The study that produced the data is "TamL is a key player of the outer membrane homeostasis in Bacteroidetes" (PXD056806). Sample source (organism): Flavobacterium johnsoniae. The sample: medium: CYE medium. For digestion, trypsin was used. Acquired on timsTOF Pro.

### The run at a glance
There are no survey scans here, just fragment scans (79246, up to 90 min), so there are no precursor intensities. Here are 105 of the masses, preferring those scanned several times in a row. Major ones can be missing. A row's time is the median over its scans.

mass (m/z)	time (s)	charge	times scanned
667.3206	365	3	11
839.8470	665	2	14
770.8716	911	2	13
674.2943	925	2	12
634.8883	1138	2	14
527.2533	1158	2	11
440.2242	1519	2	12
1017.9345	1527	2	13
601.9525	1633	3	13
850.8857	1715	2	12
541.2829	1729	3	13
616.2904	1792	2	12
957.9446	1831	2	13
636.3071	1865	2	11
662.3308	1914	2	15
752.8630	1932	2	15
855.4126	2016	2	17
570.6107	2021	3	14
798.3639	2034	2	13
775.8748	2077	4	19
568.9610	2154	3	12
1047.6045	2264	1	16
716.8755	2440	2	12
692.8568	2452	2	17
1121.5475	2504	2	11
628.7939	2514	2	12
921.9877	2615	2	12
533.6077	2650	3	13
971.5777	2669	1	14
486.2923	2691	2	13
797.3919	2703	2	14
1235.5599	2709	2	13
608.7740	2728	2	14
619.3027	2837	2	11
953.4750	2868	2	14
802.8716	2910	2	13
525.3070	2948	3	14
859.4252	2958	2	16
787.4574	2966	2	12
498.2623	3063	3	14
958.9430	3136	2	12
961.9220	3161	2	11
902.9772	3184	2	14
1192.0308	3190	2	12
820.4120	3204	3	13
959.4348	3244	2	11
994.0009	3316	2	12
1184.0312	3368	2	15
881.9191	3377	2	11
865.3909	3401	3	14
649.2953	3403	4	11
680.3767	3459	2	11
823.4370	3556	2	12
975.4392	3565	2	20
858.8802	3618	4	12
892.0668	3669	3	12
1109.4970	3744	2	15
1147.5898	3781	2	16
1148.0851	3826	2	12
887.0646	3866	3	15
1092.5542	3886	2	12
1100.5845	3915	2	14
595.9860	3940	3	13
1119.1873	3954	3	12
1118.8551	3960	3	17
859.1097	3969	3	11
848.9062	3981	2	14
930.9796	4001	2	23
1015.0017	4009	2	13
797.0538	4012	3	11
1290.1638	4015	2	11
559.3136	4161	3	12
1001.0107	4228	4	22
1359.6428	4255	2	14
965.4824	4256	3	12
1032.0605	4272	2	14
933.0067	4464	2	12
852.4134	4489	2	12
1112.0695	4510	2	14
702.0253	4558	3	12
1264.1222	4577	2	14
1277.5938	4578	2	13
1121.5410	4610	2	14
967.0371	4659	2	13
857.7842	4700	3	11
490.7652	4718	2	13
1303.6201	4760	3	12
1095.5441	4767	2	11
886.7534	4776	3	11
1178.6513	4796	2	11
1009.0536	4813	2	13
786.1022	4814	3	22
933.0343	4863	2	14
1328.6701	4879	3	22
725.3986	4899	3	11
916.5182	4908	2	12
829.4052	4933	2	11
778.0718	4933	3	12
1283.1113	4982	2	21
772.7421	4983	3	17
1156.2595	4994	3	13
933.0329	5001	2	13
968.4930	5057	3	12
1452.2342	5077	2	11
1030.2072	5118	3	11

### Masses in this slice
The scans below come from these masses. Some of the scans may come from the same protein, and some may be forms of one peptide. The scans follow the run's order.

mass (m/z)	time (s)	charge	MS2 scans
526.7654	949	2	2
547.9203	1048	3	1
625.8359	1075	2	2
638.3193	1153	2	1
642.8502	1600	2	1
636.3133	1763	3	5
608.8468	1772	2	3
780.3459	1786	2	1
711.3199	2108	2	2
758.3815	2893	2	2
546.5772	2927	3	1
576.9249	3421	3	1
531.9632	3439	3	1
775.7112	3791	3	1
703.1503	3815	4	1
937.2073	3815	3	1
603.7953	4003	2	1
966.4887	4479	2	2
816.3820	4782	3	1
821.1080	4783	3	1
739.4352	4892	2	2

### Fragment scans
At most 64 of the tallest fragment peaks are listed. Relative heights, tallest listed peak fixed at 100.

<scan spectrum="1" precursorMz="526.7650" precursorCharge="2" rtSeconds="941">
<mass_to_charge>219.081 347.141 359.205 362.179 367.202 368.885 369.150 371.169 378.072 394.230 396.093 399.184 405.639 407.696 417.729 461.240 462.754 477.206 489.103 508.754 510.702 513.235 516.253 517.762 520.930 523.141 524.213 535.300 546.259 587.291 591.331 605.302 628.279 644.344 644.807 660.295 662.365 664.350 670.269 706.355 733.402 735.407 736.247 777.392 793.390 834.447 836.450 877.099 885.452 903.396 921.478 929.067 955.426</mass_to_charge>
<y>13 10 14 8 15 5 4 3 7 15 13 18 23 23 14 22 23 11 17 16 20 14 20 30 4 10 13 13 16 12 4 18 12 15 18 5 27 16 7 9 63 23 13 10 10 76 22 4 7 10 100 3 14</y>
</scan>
Proposed sequence: MSTAFRPDK
ID confidence: 0.98
Peaks accounted for:
921.48,y8+
834.45,y7+
733.40,y6+
517.76,p-H2O++
662.37,y5+
461.24,y8++
367.20,y6++
644.34,y5-H2O+
417.73,y7++
219.08,b2+

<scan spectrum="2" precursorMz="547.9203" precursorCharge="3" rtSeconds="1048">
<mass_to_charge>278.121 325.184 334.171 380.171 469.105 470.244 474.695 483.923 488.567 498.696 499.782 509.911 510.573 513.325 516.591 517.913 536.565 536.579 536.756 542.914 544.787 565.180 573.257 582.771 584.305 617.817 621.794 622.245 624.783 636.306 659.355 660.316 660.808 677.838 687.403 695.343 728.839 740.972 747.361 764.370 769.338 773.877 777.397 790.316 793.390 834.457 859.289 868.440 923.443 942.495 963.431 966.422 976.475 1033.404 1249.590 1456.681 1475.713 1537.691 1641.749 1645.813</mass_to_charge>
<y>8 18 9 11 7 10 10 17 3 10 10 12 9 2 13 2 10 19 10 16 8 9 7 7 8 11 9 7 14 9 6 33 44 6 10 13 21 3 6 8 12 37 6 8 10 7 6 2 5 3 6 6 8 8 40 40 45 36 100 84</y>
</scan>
Proposed sequence: NAHASYYADRFNGR
ID confidence: 0.90
Peaks accounted for:
1641.75,p+
1456.68,y12+
660.32,y11++
728.84,y12++
325.18,y5++
624.78,y10++
509.91,y13+++
764.37,y6+
790.32,b7-NH3+
747.36,y6-NH3+

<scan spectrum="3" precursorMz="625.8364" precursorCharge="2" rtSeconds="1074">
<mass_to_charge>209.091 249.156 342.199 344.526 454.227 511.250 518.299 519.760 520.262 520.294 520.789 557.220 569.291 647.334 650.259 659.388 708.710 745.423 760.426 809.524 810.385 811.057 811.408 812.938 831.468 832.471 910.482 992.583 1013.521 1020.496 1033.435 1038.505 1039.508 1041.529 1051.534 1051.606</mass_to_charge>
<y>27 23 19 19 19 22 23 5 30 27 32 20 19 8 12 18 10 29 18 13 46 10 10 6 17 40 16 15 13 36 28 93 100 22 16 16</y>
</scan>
Proposed sequence: LVEVYEENKK
ID confidence: 0.99
Peaks accounted for:
1039.51,y8+ iso1
1038.51,y8+
810.39,y6+
1020.50,y8-H2O+
518.30,y4+
511.25,y8-NH3++
342.20,b3+
569.29,y9++
647.33,y5+
519.76,y8++

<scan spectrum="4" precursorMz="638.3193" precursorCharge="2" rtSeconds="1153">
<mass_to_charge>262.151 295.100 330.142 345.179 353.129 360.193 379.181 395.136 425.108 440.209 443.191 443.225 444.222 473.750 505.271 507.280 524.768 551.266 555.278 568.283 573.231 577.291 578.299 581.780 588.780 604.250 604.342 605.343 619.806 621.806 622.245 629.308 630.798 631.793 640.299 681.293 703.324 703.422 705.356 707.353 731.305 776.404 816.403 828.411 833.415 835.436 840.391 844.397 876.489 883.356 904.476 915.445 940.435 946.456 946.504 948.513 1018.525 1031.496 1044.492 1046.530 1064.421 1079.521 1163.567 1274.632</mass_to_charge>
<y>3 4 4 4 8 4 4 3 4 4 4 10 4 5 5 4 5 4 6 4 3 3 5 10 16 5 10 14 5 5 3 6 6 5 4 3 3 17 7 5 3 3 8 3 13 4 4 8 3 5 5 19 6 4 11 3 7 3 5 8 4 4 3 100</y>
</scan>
Proposed sequence: NSQLQQSIDSR
ID confidence: 0.90
Peaks accounted for:
833.42,y7+
946.50,y8+
443.23,b4+
705.36,y6+
629.31,p-H2O++
473.75,y8++
330.14,b3+
262.15,y2+
577.29,y5+

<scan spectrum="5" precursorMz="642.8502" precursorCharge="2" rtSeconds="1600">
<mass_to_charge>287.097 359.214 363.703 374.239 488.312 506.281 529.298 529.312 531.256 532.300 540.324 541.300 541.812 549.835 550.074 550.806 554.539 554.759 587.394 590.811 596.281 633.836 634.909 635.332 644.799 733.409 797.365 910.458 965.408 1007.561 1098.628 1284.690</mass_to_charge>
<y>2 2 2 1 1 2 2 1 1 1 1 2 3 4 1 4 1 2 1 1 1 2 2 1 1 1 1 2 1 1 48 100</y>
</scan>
Proposed sequence: ADPEREVIISR
ID confidence: 0.90
Peaks accounted for:
1284.69,p+
1098.63,y9+
910.46,b8+
541.30,y9-NH3++
633.84,p-H2O++
797.37,b7+
587.39,y5+
488.31,y4+

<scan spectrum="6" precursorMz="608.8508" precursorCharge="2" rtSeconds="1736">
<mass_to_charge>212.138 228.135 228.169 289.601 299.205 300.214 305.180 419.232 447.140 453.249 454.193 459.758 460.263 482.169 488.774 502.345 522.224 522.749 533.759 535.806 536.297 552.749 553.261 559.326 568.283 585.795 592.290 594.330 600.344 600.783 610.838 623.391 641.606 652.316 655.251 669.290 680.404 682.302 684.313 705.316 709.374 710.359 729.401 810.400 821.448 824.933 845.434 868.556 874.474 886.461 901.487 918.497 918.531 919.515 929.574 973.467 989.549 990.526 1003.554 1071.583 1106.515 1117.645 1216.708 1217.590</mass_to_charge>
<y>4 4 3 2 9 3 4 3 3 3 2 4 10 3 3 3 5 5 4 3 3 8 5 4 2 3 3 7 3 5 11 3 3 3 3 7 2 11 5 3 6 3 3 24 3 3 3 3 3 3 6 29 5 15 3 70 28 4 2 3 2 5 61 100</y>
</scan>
Proposed sequence: VKAPINGYINK
ID confidence: 0.90
Peaks accounted for:
1216.71,p+
918.50,y8+
989.55,y9+
299.21,b3+
594.33,y5+
901.49,y8-NH3+
1117.65,y10+
459.76,y8++
559.33,y10++
600.34,p-NH3++
535.81,b10++
623.39,b6+
821.45,y7+
228.17,b2+
680.40,b7+

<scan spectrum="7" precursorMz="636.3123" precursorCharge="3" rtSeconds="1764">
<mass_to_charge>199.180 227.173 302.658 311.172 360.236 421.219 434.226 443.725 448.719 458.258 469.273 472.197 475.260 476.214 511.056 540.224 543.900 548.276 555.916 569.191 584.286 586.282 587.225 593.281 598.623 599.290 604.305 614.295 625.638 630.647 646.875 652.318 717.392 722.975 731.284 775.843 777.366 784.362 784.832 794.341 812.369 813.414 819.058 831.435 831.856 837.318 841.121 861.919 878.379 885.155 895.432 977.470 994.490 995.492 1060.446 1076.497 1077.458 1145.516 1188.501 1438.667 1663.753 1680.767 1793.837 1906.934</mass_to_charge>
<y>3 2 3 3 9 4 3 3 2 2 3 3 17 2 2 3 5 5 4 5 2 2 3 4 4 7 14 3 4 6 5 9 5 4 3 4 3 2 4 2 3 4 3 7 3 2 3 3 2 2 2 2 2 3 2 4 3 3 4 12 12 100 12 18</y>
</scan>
Proposed sequence: none found

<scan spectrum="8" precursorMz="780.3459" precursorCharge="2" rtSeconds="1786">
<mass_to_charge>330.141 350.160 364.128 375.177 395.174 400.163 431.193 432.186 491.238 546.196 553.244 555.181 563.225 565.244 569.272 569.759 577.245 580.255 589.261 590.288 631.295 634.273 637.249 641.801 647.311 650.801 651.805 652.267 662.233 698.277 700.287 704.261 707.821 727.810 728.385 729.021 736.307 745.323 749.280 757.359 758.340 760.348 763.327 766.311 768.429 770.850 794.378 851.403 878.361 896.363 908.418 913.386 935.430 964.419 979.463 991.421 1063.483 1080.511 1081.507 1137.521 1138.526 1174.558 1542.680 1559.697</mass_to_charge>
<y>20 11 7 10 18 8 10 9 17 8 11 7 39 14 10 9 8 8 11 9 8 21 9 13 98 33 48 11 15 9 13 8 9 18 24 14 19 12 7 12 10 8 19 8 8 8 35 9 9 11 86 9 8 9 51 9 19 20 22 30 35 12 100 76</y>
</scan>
Proposed sequence: AGMYGTANFGSNNQK
ID confidence: 0.99
Peaks accounted for:
647.31,y6+
908.42,y8+
1559.70,p+
979.46,y9+
563.23,b6-H2O+
794.38,y7+
1138.53,y11+ iso1
650.80,y12++
1137.52,y11+
1081.51,y10+ iso1
634.27,b7-H2O+
1080.51,y10+
736.31,y14-NH3++
1063.48,y10-NH3+
641.80,y12-H2O++
896.36,b9-NH3+
652.27,b7+
569.27,y11++
590.29,y5+
913.39,b9+
766.31,b8+
749.28,b8-NH3+

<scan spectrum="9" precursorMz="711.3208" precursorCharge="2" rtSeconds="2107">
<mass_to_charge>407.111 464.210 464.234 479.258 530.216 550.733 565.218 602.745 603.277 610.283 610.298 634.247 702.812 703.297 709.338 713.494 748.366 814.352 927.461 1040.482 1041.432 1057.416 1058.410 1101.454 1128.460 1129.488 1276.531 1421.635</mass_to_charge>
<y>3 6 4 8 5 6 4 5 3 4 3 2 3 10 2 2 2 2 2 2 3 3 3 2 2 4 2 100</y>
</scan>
Proposed sequence: SDYERYENAFK
ID confidence: 0.90
Peaks accounted for:
1421.64,p+
479.26,y4+
464.23,y7++
610.30,y9++
702.81,p-NH3++
1057.42,b8+
927.46,y7+
1128.46,b9+
634.25,b5-NH3+

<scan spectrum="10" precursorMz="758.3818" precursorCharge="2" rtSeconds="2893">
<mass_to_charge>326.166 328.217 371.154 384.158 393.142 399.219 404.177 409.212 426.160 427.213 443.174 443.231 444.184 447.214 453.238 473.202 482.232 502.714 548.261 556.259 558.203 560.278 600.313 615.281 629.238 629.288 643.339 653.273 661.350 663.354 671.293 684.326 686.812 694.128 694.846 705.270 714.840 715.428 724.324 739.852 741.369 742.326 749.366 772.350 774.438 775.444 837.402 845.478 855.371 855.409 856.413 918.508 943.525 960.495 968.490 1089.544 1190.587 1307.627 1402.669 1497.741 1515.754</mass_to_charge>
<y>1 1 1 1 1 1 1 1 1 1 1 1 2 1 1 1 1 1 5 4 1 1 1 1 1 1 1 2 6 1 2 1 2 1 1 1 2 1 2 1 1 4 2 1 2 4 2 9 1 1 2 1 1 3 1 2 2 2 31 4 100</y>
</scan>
Proposed sequence: LPDTEDAIITDNAK
ID confidence: 0.99
Peaks accounted for:
1515.75,p+
1402.67,y13+
845.48,y8+
661.35,y6+
548.26,y5+
742.33,b7+
556.26,b5+
960.50,y9+
774.44,y7+
1089.54,y10+
749.37,p-H2O++
837.40,b8-H2O+
671.29,b6+
653.27,b6-H2O+
724.32,b7-H2O+
1190.59,y11+
855.41,b8+
629.24,PDTEDA internal
447.21,y4+
409.21,b4-H2O+
558.20,PDTED internal
643.34,y6-H2O+
326.17,b3+
427.21,b4+
443.17,PDTE internal
968.49,b9+

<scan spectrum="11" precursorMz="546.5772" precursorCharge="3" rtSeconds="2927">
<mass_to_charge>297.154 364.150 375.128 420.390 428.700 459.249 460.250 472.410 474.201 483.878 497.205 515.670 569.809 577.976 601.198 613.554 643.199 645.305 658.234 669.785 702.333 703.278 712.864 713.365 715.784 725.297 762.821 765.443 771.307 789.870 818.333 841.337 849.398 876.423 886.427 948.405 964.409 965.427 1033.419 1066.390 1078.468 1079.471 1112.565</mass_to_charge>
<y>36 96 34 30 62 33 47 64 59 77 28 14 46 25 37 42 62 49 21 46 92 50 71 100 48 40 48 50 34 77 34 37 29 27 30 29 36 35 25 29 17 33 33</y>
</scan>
Proposed sequence: unidentified

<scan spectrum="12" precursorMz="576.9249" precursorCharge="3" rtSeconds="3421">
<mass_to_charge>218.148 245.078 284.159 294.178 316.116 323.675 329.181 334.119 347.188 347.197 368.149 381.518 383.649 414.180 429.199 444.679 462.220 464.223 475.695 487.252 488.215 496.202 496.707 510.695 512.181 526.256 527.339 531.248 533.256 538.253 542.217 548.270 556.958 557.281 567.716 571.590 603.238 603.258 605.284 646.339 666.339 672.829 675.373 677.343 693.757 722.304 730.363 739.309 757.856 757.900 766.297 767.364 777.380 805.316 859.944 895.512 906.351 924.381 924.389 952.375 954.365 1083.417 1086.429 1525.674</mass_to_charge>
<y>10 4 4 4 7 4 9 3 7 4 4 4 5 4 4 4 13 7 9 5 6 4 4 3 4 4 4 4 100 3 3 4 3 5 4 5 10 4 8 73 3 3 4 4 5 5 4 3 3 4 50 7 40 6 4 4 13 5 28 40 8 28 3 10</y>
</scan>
Proposed sequence: DSERDYWMIADEAK
ID confidence: 0.99
Peaks accounted for:
533.26,y5+
646.34,y6+
766.30,b6+
777.38,y7+
952.38,b7+
1083.42,b8+
462.22,y4+
603.24,b5+
218.15,y2+
329.18,y3-H2O+
316.12,ADE internal
347.19,y3+
488.22,b4+
924.38,a7+
383.65,b6++
245.08,DE internal
323.68,y6++
429.20,IADE internal
542.22,b8++

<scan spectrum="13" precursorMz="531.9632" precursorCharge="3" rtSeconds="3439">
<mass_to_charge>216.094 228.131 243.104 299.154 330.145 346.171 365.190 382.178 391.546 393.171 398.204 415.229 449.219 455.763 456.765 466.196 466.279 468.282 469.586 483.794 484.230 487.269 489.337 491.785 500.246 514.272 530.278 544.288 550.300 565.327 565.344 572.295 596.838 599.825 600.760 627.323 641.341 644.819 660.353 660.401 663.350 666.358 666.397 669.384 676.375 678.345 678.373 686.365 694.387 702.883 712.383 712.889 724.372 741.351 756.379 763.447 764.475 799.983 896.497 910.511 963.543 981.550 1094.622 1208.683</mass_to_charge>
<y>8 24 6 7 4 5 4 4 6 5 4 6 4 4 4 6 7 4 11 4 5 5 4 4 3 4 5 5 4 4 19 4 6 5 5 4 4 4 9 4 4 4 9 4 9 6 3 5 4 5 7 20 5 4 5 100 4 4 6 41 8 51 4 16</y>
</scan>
Proposed sequence: no confident match

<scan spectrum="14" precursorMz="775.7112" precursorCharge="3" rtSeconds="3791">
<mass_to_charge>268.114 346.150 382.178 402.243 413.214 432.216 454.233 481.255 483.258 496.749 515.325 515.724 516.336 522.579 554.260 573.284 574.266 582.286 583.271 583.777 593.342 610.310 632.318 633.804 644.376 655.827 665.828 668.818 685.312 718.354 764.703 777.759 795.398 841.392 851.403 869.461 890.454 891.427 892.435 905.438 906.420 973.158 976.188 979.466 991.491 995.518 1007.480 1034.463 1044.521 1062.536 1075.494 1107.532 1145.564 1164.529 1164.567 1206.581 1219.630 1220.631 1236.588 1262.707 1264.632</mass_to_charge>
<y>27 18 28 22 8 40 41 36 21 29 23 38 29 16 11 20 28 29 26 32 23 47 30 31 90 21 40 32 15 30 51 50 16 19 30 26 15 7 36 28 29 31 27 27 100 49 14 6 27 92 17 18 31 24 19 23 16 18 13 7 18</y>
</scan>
Proposed sequence: VMIHQ[Deamidated]PSGGAQGVATDMEINLR
ID confidence: 0.95
Peaks accounted for:
991.49,y8+
1062.54,y9+
644.38,y5+
610.31,b5+
481.26,b4+
718.35,b15++
632.32,b13++
851.40,b8+
574.27,b12-NH3++
979.47,b10+
1044.52,y9-H2O+
1164.53,b12+
515.33,y4+
402.24,y3+
841.39,b17++
1107.53,b11+
890.45,y7+
554.26,b11++

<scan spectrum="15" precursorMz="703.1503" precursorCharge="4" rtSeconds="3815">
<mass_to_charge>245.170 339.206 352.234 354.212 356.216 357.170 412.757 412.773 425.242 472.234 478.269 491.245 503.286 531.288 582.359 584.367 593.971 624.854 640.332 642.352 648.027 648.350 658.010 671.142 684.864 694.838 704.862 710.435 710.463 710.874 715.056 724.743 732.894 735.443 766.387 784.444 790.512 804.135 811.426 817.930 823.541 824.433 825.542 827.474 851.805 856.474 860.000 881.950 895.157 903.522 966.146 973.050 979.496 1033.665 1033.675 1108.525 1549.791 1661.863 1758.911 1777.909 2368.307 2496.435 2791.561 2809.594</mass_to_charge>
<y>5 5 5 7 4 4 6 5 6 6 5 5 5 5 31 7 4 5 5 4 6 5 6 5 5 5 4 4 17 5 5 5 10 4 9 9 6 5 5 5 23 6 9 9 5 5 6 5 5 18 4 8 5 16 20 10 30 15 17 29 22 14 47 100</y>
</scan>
Proposed sequence: EALKPTINHSSEIELNPILKPIQPK
ID confidence: 0.90
Peaks accounted for:
2809.59,p+
582.36,y5+
1549.79,b14+
823.54,y7+
2368.31,y21+
1033.68,y9+
903.52,y16++
710.46,y6+
1758.91,b16-H2O+
2496.44,y22+
766.39,b14-H2O++
354.21,y3-H2O+
425.24,b4-NH3+
860.00,y15++
710.87,b13++
356.22,IEL internal
735.44,b7-H2O+

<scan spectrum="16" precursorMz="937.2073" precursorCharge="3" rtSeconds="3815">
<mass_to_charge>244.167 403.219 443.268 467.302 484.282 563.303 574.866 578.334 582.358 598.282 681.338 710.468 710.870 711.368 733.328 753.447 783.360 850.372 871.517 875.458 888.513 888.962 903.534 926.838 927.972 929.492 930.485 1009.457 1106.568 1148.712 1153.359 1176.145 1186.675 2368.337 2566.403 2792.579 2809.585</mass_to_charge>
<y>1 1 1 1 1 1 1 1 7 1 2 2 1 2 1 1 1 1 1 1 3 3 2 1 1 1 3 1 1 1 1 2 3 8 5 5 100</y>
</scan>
The same neutral mass as scan 15, in a different charge state and at about the same time. Recurring here: scan 15's b13++, y5+, y6+, y16++ and y21+.
Proposed sequence: EALKPTINHSSEIELNPILKPIQPK
ID confidence: 0.90
Peaks accounted for:
2809.59,p+
2368.34,y21+
582.36,y5+
2566.40,b23+
888.96,b16++
1176.15,y21-NH3++
710.47,y6+
903.53,y16++
711.37,b13++ iso1
710.87,b13++
244.17,y2+
467.30,y4-H2O+
753.45,b7+

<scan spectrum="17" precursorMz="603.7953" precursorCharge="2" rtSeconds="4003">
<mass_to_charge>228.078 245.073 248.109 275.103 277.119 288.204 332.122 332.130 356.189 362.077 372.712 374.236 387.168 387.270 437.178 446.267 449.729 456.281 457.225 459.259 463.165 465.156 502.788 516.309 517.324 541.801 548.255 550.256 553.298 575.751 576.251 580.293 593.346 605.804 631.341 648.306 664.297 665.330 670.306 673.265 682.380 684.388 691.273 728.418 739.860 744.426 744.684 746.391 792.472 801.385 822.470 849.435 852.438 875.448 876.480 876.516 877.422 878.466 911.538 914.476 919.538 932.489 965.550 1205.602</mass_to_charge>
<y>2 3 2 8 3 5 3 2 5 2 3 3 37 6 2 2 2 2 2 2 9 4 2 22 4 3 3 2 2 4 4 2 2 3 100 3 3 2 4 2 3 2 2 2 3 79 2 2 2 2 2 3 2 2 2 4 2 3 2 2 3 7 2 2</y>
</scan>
Proposed sequence: [Glu->pyro-Glu]-EYGMIDEVLR
ID confidence: 0.75
Peaks accounted for:
631.34,y5+
744.43,y6+
516.31,y4+
463.17,b4+
275.10,b2+
932.49,y8+
387.27,y3+
288.20,y2+
576.25,b5+
332.12,b3+
548.26,a5+
372.71,y6++
691.27,b6+
914.48,y8-H2O+
673.27,b6-H2O+

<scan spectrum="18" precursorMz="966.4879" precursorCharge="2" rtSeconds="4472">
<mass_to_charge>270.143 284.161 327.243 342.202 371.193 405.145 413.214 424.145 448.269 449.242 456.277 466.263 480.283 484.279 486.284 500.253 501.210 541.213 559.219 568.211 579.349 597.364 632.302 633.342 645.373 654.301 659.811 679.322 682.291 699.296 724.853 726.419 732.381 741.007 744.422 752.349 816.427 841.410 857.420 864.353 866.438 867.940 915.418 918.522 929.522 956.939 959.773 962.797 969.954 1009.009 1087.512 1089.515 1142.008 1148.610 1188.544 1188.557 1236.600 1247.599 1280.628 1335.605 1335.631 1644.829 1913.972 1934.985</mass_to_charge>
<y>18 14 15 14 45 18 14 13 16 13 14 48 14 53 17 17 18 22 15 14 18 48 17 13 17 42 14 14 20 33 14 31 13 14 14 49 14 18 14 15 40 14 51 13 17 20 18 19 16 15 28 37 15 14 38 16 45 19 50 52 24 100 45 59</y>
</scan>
Proposed sequence: ISSPVIFTTAYDEYAVR
ID confidence: 0.99
Peaks accounted for:
1644.83,y14+
484.28,b5+
915.42,y7+
752.35,y6+
597.36,b6+
466.26,b5-H2O+
371.19,SSPV internal
866.44,y15++
726.42,b7-H2O+
1087.51,y9+
1335.63,y11+
270.14,b3-H2O+
579.35,b6-H2O+
1188.56,y10+
284.16,SPV internal
724.85,y12++
659.81,y11-NH3++
744.42,b7+
857.42,y15-H2O++

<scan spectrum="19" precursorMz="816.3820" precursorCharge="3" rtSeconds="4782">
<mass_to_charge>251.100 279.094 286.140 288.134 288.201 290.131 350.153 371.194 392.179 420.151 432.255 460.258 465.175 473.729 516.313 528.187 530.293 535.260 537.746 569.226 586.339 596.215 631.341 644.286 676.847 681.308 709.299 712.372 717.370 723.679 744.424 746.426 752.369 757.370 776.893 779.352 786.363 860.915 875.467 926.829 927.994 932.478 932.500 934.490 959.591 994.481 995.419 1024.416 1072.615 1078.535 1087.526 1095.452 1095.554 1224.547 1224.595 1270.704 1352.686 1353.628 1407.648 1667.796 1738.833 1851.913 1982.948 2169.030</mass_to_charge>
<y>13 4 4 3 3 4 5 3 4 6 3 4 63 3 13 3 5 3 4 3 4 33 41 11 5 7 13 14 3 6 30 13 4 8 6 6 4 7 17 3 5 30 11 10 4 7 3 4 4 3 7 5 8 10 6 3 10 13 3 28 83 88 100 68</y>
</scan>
Proposed sequence: DYWMIADEAKEYGMIDEVLR
ID confidence: 0.99
Peaks accounted for:
1982.95,y17+
1851.91,y16+
1738.83,y15+
2169.03,y18+
465.18,b3+
631.34,y5+
596.22,b4+
932.48,y8+
744.42,y6+
1667.80,y14+
875.47,y7+
712.37,y12++
251.10,a2+
709.30,b5+
516.31,y4+
1352.69,y11+
1095.55,y9+
681.31,a5+
860.92,y15-H2O++
723.68,y18+++
776.89,y13++
1224.60,y10+
1095.45,b9+
676.85,y11++
1024.42,b8+
279.09,b2+
288.20,y2+
1078.54,y9-NH3+

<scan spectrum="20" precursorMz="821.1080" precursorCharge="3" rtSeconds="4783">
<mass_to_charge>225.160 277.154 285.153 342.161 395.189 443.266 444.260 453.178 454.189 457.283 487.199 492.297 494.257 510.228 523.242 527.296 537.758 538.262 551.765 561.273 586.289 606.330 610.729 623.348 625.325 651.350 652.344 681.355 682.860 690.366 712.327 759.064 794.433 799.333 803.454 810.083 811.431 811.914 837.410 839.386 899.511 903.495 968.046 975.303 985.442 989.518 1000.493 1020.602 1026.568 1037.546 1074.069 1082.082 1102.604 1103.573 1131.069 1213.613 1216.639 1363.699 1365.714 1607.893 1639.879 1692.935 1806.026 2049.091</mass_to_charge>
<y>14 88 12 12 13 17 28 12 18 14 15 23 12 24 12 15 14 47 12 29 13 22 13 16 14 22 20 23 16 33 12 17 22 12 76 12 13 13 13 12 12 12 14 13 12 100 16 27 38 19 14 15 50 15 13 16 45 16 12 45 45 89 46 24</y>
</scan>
Proposed sequence: AVQNNEISPFAAAQLLLNEYKK
ID confidence: 0.90
Peaks accounted for:
1692.94,y15+
803.45,y14++
1806.03,y16+
1020.60,y8+
510.23,b5-NH3+
2049.09,y18+
681.36,y5+
794.43,y6+
1082.08,y19++
968.05,y17++
903.50,y16++
839.39,b8-NH3+
Apparently also in the isolation window: IYFNLGEISEDVLK, charge 2, m/z 820.43; its peaks: b2+ 277.15, b4+ 538.26, b5+ 651.35, y6+ 690.37, b7+ 837.41, y9+ 989.52, y10+ 1102.60, y11+ 1216.64

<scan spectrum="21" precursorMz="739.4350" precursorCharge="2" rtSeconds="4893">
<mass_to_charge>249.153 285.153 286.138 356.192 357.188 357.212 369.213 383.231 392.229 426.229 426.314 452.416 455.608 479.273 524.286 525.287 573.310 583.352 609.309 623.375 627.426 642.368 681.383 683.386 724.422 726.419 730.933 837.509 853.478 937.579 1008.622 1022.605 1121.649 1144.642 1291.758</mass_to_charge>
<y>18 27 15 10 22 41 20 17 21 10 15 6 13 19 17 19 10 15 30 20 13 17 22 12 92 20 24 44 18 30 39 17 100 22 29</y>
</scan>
Proposed sequence: SVGLNAVLTSLLYK
ID confidence: 0.90
Peaks accounted for:
1121.65,y10+
724.42,y6+
837.51,y7+
357.21,b4+
1291.76,y12+
285.15,GLN internal
623.38,y5+
524.29,b6-H2O+
356.19,GLNA internal

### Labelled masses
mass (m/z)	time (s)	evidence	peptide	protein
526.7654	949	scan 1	MSTAFRPDK	uxaC
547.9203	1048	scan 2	NAHASYYADRFNGR	rlpA
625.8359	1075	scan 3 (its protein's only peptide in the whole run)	LVEVYEENKK	Transcriptional regulator, XRE family (A5FDM8) (rests on one peptide)
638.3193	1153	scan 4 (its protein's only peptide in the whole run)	NSQLQQSIDSR	2'-5' RNA ligase superfamily protein (A0A1M5IT17) (rests on one peptide)
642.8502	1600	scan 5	ADPEREVIISR	Two component transcriptional regulator, LytTR family (A0A1M6UKU0)
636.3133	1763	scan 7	no label	-
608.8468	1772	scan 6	VKAPINGYINK	RND family efflux transporter, MFP subunit (A0A1M5H362)
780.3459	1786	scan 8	AGMYGTANFGSNNQK	RND family efflux transporter, MFP subunit (A0A1M5H362)
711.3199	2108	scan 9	SDYERYENAFK	RND family efflux transporter, MFP subunit (A0A1M5H362)
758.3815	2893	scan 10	LPDTEDAIITDNAK	DNA segregation ATPase FtsK/SpoIIIE, S-DNA-T family (A0A1M5Q2U8)
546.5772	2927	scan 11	no label	-
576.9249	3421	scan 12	DSERDYWMIADEAK	clpP
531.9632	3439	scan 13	no label	-
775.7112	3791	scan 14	VMIHQ[Deamidated]PSGGAQGVATDMEINLR	clpP
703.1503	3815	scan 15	EALKPTINHSSEIELNPILKPIQPK	DNA segregation ATPase FtsK/SpoIIIE, S-DNA-T family (A0A1M5Q2U8)
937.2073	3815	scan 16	EALKPTINHSSEIELNPILKPIQPK	DNA segregation ATPase FtsK/SpoIIIE, S-DNA-T family (A0A1M5Q2U8)
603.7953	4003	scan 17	[Glu->pyro-Glu]-EYGMIDEVLR (uncertain)	clpP, if the peptide is right
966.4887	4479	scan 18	ISSPVIFTTAYDEYAVR	Two component transcriptional regulator, LytTR family (A0A1M6UKU0)
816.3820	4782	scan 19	DYWMIADEAKEYGMIDEVLR	clpP
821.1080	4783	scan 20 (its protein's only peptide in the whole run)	AVQNNEISPFAAAQLLLNEYKK	LAO/AO transport system ATPase (A5F9V3) (rests on one peptide)
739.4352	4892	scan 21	SVGLNAVLTSLLYK	DNA segregation ATPase FtsK/SpoIIIE, S-DNA-T family (A0A1M5Q2U8)

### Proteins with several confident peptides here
- Scans 5 and 18: 2 peptides of Two component transcriptional regulator, LytTR family (SAMN05444388_104357, A0A1M6UKU0). These scans cover residues 72-88 and 228-238 of its 250 residues.
- Scans 6, 8 and 9: 3 peptides of RND family efflux transporter, MFP subunit (SAMN05444388_101683, A0A1M5H362). These scans cover residues 122-132, 167-177 and 268-282 of its 355 residues.
- Scans 10, 15, 16 and 21: 3 peptides of DNA segregation ATPase FtsK/SpoIIIE, S-DNA-T family (SAMN05444388_106152, A0A1M5Q2U8). These scans cover residues 255-279, 486-499 and 531-544 of its 816 residues.
- Scans 12, 14 and 19: 3 peptides of ATP-dependent Clp protease proteolytic subunit (clpP, A0A1M6RHV8). These scans cover residues 151-172 and 199-222 of its 224 residues. Scan 17 may belong here too.